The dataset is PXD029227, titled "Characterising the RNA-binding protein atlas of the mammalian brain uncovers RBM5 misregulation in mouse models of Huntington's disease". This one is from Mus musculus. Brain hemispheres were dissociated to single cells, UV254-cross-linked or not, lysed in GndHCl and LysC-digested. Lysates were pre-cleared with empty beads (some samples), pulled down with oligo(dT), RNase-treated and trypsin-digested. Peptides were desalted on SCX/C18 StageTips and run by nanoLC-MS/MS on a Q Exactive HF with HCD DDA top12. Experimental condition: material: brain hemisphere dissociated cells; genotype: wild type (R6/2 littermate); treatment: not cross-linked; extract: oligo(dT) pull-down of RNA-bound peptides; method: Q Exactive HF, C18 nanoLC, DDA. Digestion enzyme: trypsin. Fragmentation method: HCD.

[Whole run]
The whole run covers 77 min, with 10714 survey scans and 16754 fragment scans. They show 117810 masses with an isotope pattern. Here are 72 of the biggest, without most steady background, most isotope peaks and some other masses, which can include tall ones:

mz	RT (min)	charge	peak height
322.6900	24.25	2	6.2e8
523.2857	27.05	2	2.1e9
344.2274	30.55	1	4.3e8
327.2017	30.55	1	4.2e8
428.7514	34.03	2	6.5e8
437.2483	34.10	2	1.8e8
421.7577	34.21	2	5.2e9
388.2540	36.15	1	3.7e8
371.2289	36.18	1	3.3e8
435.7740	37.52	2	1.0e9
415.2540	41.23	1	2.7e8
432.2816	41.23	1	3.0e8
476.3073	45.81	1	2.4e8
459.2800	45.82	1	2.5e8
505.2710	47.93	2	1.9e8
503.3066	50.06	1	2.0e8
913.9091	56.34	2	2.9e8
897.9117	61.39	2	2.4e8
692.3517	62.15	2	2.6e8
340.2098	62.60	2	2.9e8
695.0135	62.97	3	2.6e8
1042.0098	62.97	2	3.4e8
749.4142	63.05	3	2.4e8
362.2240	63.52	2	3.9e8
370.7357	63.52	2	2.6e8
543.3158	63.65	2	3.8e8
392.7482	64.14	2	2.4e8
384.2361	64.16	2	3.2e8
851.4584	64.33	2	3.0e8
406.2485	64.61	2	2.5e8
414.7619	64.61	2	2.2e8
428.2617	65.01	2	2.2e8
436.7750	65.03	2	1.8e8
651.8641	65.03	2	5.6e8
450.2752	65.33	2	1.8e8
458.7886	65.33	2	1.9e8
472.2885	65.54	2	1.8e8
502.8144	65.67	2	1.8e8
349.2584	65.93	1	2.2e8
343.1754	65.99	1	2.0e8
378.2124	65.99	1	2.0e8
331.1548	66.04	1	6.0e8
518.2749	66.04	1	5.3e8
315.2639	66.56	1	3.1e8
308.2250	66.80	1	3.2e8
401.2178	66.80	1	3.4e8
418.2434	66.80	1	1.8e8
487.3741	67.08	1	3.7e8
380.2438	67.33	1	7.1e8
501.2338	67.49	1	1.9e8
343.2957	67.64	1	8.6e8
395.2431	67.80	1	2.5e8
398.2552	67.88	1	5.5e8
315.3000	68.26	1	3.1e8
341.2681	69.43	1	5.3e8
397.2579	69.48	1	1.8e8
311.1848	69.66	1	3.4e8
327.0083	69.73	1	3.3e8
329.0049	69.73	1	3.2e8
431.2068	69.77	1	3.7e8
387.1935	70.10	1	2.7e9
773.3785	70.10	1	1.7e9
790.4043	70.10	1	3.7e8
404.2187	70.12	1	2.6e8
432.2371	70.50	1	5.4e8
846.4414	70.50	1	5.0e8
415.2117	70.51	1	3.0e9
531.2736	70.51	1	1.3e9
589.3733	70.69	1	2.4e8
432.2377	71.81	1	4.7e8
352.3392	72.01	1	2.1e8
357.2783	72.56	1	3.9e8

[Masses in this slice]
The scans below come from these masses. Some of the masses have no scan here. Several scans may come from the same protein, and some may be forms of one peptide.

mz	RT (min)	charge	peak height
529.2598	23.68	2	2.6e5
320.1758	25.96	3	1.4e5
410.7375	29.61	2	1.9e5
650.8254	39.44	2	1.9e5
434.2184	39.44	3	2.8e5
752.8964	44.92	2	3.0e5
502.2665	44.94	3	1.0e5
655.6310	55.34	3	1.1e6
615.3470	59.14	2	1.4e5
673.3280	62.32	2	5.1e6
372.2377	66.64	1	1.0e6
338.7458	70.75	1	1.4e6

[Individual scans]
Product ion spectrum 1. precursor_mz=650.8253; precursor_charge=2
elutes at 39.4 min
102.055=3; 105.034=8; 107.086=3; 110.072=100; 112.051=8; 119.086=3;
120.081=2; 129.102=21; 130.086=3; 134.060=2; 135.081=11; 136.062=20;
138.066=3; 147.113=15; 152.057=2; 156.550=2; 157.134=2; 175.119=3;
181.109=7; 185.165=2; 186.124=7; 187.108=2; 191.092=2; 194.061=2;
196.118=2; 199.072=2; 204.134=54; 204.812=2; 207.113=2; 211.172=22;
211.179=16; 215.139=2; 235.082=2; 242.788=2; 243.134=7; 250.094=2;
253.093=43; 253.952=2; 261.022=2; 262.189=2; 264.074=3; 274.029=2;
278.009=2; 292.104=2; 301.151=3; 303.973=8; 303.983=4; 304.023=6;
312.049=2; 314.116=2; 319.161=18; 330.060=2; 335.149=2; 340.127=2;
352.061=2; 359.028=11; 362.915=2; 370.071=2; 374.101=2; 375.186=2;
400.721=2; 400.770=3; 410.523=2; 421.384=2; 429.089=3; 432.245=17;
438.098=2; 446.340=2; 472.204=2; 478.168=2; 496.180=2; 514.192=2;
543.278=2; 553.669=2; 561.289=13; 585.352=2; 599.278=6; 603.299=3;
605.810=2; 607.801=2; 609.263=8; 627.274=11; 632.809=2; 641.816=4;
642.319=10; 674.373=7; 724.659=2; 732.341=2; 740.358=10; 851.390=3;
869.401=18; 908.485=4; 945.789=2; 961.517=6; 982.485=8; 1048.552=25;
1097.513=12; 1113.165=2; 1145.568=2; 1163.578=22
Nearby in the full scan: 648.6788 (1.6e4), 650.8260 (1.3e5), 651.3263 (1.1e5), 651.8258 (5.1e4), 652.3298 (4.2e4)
Peaks accounted for: 147.113 y1 | 204.134 y2 | 319.161 y3 | 432.245 y4 | 561.289 y5 | 674.373 y6 | 961.517 y9 | 1048.552 y10 | 1163.578 y11 | 253.093 b2 | 340.127 b3 | 514.192 b5 | 627.274 b6 | 740.358 b7 | 869.401 b8 | 982.485 b9 | 1097.513 b10 | 129.102 y1-H2O | 130.086 y1-NH3 | 186.124 y2-H2O | 187.108 y2-NH3 | 301.151 y3-H2O | 543.278 y5-H2O | 1145.568 y11-H2O | 235.082 b2-H2O | 496.180 b5-H2O | 609.263 b6-H2O | 851.390 b8-H2O | 599.278 a6 | 641.816 prec-H2O²⁺ | 215.139 internal LE-CO | 243.134 internal LE | 375.186 internal SSSI | 102.055 immonium E | 110.072 immonium H
Possible sequences:
1. HDSSSILELDGK | very strong, 99%
Protein: Membrane-associated phosphatidylinositol transfer protein 2 (Pitpnm2, Q6ZPQ6)

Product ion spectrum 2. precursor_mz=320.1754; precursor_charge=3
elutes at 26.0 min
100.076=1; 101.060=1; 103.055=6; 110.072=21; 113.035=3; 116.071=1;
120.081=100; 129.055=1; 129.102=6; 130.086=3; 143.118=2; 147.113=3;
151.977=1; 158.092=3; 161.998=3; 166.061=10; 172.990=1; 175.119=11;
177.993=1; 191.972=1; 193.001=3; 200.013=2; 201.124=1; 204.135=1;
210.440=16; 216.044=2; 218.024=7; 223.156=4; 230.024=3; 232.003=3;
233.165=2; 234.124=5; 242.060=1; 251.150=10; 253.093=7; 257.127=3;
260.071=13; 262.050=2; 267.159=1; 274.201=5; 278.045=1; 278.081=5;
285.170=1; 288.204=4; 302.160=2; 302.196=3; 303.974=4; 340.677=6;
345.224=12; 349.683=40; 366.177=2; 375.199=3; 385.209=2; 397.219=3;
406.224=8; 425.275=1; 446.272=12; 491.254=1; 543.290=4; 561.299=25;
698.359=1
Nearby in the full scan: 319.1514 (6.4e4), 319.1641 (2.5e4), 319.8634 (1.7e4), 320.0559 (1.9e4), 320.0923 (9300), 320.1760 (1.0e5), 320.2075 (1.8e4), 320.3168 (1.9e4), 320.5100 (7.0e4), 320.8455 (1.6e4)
Peaks accounted for: 175.119 y1 | 288.204 y2 | 345.224 y3 | 446.272 y4 | 561.299 y5 | 698.359 y6 | 349.683 y6²⁺ | 406.224 y7²⁺ | 257.127 b4²⁺ | 158.092 y1-NH3 | 543.290 y5-H2O | 340.677 y6-H2O²⁺ | 397.219 y7-H2O²⁺ | 233.165 a2 | 223.156 internal IH-CO | 251.150 internal IH | 253.093 internal HD | 366.177 internal IHD | 110.072 immonium H | 120.081 immonium F
Possible sequences:
1. FIHDTGLR | very strong, 99%
Protein: Membrane-associated phosphatidylinositol transfer protein 2 (Pitpnm2, Q6ZPQ6)

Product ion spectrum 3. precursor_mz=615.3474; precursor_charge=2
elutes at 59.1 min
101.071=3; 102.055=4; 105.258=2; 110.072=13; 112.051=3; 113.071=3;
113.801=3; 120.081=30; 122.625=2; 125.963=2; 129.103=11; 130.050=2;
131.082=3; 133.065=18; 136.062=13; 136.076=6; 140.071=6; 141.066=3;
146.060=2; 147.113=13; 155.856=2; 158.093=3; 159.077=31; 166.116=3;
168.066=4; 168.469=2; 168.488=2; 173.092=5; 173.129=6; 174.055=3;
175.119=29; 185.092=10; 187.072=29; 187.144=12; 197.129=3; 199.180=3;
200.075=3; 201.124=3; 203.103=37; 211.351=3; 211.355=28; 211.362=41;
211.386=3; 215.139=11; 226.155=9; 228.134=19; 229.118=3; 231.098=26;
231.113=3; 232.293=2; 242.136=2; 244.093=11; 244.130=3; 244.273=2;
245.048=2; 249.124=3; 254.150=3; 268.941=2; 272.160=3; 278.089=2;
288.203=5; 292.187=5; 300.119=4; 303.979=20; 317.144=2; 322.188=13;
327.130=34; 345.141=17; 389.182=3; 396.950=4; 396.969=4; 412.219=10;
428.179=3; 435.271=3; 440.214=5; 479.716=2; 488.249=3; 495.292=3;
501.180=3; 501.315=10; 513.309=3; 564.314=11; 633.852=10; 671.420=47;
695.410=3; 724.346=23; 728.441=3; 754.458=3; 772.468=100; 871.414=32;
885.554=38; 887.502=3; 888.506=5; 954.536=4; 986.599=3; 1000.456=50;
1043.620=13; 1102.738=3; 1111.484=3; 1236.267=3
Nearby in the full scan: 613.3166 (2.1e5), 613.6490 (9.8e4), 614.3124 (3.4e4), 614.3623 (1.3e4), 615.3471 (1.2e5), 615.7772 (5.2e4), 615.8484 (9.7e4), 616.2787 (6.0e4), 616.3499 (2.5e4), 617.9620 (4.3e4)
Peaks accounted for: 175.119 y1 | 288.203 y2 | 501.315 y4 | 671.420 y6 | 772.468 y7 | 885.554 y8 | 986.599 y9 | 1043.620 y10 | 187.072 b2 | 244.093 b3 | 345.141 b4 | 158.093 y1-NH3 | 754.458 y7-H2O | 513.309 y10-H2O²⁺ | 327.130 b4-H2O | 440.214 b5-H2O | 159.077 a2 | 317.144 a4 | 254.150 internal GTI-H2O | 272.160 internal GTI
Possible sequences:
1. DAGTITGLNVLR | very strong, 99%
Protein: Heat shock-related 70 kDa protein 2 (Hspa2, P17156)
Probable second peptide in the scan: TEEFC(cam)EIFR [z=2] - 231.098 b2 | 322.188 y2 | 435.271 y3 | 564.314 y4 | 724.346 y5 | 871.414 y6 | 1000.456 y7

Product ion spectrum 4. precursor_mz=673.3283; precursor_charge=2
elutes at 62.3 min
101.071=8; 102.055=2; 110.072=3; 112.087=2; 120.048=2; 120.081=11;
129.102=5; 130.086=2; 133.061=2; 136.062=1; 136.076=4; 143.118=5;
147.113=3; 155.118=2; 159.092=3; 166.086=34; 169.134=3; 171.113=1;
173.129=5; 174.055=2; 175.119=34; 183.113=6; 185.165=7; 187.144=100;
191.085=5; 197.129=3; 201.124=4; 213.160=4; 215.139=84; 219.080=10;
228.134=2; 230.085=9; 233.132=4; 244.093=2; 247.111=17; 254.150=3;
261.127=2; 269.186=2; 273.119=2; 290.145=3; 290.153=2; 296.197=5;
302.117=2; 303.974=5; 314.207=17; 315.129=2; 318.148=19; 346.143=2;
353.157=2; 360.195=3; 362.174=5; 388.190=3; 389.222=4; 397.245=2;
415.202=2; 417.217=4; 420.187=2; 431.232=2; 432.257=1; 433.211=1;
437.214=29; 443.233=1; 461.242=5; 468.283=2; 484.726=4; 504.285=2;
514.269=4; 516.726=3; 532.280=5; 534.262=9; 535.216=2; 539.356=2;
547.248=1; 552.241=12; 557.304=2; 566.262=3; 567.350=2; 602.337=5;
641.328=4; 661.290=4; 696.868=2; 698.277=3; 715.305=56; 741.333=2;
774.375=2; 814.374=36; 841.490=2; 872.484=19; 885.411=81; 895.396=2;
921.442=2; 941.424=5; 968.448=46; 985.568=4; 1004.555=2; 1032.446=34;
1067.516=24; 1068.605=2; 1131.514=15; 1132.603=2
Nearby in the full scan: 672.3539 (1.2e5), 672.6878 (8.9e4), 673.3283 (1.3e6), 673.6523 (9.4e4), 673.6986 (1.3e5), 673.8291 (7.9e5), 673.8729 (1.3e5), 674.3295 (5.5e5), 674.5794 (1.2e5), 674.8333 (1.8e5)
Peaks accounted for: 175.119 y1 | 290.145 y2 | 437.214 y3 | 552.241 y4 | 715.305 y5 | 814.374 y6 | 885.411 y7 | 1032.446 y8 | 516.726 y8²⁺ | 1131.514 y9 | 566.262 y9²⁺ | 215.139 b2 | 314.207 b3 | 461.242 b4 | 532.280 b5 | 273.119 y2-NH3 | 420.187 y3-NH3 | 535.216 y4-NH3 | 698.277 y5-NH3 | 968.448 y8-CH4SO | 484.726 y8-CH4SO²⁺ | 1067.516 y9-CH4SO | 534.262 y9-CH4SO²⁺ | 197.129 b2-H2O | 296.197 b3-H2O | 397.245 b4-CH4SO | 443.233 b4-H2O | 468.283 b5-CH4SO | 514.269 b5-H2O | 567.350 b6-CH4SO | 187.144 a2 | 504.285 a5 | 641.328 prec-CH4SO²⁺ | 143.118 internal AV-CO | 171.113 internal AV | 185.165 internal LV-CO | 191.085 internal M(ox)A-CO | 213.160 internal LV | 219.080 internal M(ox)A | 247.111 internal VM(ox) | 318.148 internal VM(ox)A | 360.195 internal LVM(ox) | 417.217 internal VM(ox)AV | 431.232 internal LVM(ox)A | 112.087 immonium R-NH3 | 120.081 immonium F | 136.076 immonium Y
Possible sequences:
1. TLVM(ox)AVYDFDR | very strong, 99%
Protein: Synaptotagmin-1 (Syt1, P46096)

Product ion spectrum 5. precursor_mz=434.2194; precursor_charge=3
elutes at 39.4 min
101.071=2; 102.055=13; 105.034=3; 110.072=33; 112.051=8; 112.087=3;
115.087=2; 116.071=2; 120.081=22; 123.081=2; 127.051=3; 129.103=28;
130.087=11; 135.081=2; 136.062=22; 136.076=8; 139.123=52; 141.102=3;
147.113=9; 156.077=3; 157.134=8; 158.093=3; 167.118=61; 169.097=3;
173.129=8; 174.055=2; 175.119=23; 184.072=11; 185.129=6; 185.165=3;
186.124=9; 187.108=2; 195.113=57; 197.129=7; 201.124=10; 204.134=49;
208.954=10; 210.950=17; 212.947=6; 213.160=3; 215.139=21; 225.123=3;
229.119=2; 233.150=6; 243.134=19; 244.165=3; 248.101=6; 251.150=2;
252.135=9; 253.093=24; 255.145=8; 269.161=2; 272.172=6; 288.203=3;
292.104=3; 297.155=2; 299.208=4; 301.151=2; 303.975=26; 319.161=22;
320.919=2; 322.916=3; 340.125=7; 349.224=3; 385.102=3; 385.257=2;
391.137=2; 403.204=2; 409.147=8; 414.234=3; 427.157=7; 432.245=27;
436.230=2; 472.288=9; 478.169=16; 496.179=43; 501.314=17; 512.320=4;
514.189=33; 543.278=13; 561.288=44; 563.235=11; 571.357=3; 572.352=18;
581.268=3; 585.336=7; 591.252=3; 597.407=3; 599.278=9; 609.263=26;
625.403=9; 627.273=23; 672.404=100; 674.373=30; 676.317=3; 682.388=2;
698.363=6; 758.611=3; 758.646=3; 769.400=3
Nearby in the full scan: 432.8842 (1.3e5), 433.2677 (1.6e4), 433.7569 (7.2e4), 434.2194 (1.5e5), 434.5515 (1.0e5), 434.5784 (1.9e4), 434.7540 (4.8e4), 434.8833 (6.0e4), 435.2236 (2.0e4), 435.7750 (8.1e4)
The same neutral mass as scan 1, in a different charge state and at about the same time. The peaks in common include that scan's b5, b6, y1, y2, y3, y4, y5 and y6.
Peaks accounted for: 147.113 y1 | 204.134 y2 | 319.161 y3 | 432.245 y4 | 561.288 y5 | 674.373 y6 | 253.093 b2 | 127.051 b2²⁺ | 340.125 b3 | 427.157 b4 | 514.189 b5 | 627.273 b6 | 129.103 y1-H2O | 130.087 y1-NH3 | 186.124 y2-H2O | 187.108 y2-NH3 | 301.151 y3-H2O | 414.234 y4-H2O | 543.278 y5-H2O | 409.147 b4-H2O | 496.179 b5-H2O | 609.263 b6-H2O | 599.278 a6 | 102.055 immonium E | 110.072 immonium H
Possible sequences:
1. HDSSSILELDGK | very strong, 99%
Protein: Membrane-associated phosphatidylinositol transfer protein 2 (Pitpnm2, Q6ZPQ6)

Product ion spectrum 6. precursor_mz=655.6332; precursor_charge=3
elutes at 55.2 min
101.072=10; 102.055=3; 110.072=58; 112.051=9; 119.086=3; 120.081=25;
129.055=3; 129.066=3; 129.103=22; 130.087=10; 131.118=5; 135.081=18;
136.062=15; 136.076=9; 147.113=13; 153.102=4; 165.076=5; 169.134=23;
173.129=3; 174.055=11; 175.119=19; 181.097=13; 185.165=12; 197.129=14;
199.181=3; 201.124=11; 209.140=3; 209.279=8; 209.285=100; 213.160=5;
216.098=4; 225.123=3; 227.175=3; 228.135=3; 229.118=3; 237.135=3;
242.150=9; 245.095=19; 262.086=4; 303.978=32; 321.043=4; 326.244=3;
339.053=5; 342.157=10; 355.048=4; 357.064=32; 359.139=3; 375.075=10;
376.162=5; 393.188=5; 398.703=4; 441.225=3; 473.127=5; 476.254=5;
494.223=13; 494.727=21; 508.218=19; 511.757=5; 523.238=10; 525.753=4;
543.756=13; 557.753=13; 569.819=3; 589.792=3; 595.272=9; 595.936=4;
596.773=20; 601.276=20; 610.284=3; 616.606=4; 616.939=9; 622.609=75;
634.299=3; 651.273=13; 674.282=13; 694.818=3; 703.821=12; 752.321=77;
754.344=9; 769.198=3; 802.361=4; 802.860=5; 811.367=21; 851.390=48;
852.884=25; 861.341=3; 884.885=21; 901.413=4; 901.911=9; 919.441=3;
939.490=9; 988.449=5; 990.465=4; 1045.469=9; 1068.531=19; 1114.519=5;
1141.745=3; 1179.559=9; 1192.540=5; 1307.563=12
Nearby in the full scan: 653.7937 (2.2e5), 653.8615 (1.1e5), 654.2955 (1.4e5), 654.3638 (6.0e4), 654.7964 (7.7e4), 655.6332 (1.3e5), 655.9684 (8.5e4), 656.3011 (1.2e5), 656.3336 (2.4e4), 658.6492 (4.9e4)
Peaks accounted for: 175.119 y1 | 393.188 y2 | 651.273 y4 | 752.321 y5 | 851.390 y6 | 988.449 y7 | 494.727 y7²⁺ | 1045.469 y8 | 523.238 y8²⁺ | 1192.540 y9 | 596.773 y9²⁺ | 1307.563 y10 | 703.821 y11²⁺ | 754.344 y12²⁺ | 811.367 y13²⁺ | 884.885 y14²⁺ | 622.609 y15³⁺ | 197.129 b2 | 557.753 b10²⁺ | 376.162 y2-NH3 | 694.818 y11-H2O²⁺ | 802.361 y13-H2O²⁺ | 802.860 y13-NH3²⁺ | 852.884 y14-CH4SO²⁺ | 169.134 a2 | 634.299 prec-CH4SO³⁺ | 342.157 internal FGH | 359.139 internal PM(ox)N | 441.225 internal FGHV | 674.282 internal PM(ox)NTVD | 102.055 immonium E | 110.072 immonium H | 120.081 immonium F
Possible sequences:
1. VPM(ox)NTVDFGHVTEEW(diox)R | strong, 90%
Protein: Synaptotagmin-1 (Syt1, P46096)

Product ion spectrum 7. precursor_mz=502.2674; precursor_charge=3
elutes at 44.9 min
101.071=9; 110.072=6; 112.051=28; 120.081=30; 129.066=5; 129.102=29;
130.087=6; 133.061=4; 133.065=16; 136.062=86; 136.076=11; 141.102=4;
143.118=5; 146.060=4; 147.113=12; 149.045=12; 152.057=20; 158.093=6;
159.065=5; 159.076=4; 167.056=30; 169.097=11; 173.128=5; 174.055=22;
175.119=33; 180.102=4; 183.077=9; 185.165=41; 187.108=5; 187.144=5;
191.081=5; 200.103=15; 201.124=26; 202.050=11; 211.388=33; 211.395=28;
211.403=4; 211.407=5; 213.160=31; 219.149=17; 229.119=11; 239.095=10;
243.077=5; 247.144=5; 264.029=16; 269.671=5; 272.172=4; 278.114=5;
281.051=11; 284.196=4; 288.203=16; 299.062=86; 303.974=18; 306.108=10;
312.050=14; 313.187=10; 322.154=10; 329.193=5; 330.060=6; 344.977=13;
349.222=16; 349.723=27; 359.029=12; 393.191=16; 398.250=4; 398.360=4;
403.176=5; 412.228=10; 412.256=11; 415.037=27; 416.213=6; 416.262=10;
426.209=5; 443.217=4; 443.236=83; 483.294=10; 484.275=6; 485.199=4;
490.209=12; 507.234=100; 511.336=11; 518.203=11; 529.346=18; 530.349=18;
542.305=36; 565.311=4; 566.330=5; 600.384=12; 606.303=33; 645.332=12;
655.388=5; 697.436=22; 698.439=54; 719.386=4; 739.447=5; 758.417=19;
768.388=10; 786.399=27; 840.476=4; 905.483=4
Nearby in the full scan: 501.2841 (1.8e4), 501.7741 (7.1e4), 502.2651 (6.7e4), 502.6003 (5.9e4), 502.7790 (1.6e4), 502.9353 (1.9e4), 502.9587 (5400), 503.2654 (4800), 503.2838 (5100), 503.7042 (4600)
Peaks accounted for: 175.119 y1 | 322.154 y2 | 393.191 y3 | 507.234 y4 | 606.303 y5 | 719.386 y6 | 213.160 b2 | 284.196 b3 | 412.256 b4 | 483.294 b5 | 786.399 b8 | 158.093 y1-NH3 | 329.193 y3-CH4SO | 443.236 y4-CH4SO | 490.209 y4-NH3 | 542.305 y5-CH4SO | 655.388 y6-CH4SO | 566.330 b6-H2O | 768.388 b8-H2O | 185.165 a2 | 313.187 internal LAQ | 101.071 immonium Q
Possible sequences:
1. VLAQATSDLVNAM(ox)R | very strong, 99%
Protein: Talin-2 (Tln2, Q71LX4)

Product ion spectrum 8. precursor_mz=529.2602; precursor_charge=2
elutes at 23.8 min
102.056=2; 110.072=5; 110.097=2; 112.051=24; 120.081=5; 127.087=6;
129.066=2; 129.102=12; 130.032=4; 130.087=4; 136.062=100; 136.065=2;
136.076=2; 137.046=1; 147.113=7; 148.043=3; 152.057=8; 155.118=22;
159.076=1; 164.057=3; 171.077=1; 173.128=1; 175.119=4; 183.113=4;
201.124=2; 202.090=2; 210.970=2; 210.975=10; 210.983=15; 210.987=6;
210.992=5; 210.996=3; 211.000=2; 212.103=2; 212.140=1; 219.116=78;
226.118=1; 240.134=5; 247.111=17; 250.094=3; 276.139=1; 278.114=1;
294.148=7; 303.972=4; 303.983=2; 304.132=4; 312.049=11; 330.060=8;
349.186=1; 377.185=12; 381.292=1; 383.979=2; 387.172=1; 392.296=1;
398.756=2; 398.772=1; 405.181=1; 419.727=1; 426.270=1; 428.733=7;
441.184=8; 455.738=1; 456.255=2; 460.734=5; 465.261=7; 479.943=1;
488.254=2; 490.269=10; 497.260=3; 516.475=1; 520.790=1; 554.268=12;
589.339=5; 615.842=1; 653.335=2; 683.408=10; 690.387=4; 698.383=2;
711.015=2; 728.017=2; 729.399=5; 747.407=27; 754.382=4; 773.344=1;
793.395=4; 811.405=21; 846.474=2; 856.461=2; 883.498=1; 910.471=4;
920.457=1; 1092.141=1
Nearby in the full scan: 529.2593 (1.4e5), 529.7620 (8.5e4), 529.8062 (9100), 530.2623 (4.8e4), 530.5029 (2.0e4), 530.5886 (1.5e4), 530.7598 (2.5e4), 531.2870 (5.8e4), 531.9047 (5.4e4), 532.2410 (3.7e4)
Peaks accounted for: 147.113 y1 | 441.184 y3 | 554.268 y4 | 653.335 y5 | 754.382 y6 | 811.405 y7 | 910.471 y8 | 455.738 y8²⁺ | 247.111 b2 | 304.132 b3 | 405.181 b4 | 129.102 y1-H2O | 130.087 y1-NH3 | 793.395 y7-H2O | 183.113 b2-CH4SO | 240.134 b3-CH4SO | 387.172 b4-H2O | 219.116 a2 | 276.139 a3 | 377.185 a4 | 497.260 prec-CH4SO²⁺
Possible sequences:
1. M(ox)VGTVIMM(diox)K | weak, 45%
2. M(ox)VGTVIM(diox)MK | weak, 45%
Positional isomers that this scan does not fully resolve.
Protein: Visinin-like protein 1 (Vsnl1, P62761)

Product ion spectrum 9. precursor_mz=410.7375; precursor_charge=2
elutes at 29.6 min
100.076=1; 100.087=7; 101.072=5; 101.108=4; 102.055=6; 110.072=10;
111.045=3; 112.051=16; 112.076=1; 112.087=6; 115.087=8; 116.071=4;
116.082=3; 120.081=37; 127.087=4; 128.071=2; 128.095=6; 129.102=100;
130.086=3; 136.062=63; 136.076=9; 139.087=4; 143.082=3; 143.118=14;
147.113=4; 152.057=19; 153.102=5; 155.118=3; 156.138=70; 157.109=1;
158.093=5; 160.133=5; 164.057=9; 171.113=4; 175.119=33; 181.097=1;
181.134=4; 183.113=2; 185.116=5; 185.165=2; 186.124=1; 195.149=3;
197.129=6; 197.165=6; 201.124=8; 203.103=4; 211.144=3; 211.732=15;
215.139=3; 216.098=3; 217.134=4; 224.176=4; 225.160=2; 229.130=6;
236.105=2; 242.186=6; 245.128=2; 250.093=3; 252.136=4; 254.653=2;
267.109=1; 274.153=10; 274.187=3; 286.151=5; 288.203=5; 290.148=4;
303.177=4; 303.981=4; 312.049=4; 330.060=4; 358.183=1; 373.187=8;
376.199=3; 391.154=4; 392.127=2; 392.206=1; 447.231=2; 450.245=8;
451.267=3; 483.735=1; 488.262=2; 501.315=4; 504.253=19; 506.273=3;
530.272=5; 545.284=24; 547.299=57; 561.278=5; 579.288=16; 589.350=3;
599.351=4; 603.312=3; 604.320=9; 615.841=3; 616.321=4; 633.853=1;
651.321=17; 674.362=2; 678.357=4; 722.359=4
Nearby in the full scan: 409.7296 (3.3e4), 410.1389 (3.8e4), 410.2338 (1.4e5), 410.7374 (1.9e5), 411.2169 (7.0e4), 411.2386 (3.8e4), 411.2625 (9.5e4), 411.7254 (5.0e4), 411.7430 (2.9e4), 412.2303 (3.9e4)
Peaks accounted for: 175.119 y1 | 274.187 y2 | 579.288 y5 | 290.148 y5²⁺ | 242.186 b2 | 547.299 b5 | 274.153 b5²⁺ | 157.109 y1-H2O | 158.093 y1-NH3 | 224.176 b2-H2O | 225.160 b2-NH3 | 530.272 b5-NH3 | 101.108 a1 | 112.087 immonium R-NH3
Possible sequences:
1. KIAAM(diox)VR | moderate, 75%
Protein: Dynein axonemal heavy chain 11 (Dnah11, E9Q7N9), if the peptide is right

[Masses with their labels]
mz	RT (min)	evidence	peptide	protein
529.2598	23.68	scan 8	M(ox)VGTVIMM(diox)K (site uncertain)	Vsnl1
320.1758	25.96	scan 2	FIHDTGLR	Pitpnm2
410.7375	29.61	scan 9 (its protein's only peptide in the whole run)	KIAAM(diox)VR (uncertain)	Dnah11, if the peptide is right (rests on one peptide)
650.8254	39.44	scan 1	HDSSSILELDGK	Pitpnm2
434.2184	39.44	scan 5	HDSSSILELDGK	Pitpnm2
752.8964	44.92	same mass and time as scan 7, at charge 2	VLAQATSDLVNAM(ox)R	Tln2
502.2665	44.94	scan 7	VLAQATSDLVNAM(ox)R	Tln2
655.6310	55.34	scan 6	VPM(ox)NTVDFGHVTEEW(diox)R	Syt1
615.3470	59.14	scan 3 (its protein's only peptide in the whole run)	DAGTITGLNVLR	Hspa2 (rests on one peptide)
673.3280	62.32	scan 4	TLVM(ox)AVYDFDR	Syt1
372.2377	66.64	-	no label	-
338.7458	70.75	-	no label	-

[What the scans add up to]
- Scans 1, 2 and 5: 2 peptides of Membrane-associated phosphatidylinositol transfer protein 2 (Pitpnm2, Q6ZPQ6). These scans cover residues 210-217 and 950-961 of its 1335 residues.
- Scans 4 and 6: 2 peptides of Synaptotagmin-1 (Syt1, P46096). These scans cover residues 223-233 and 245-260 of its 421 residues.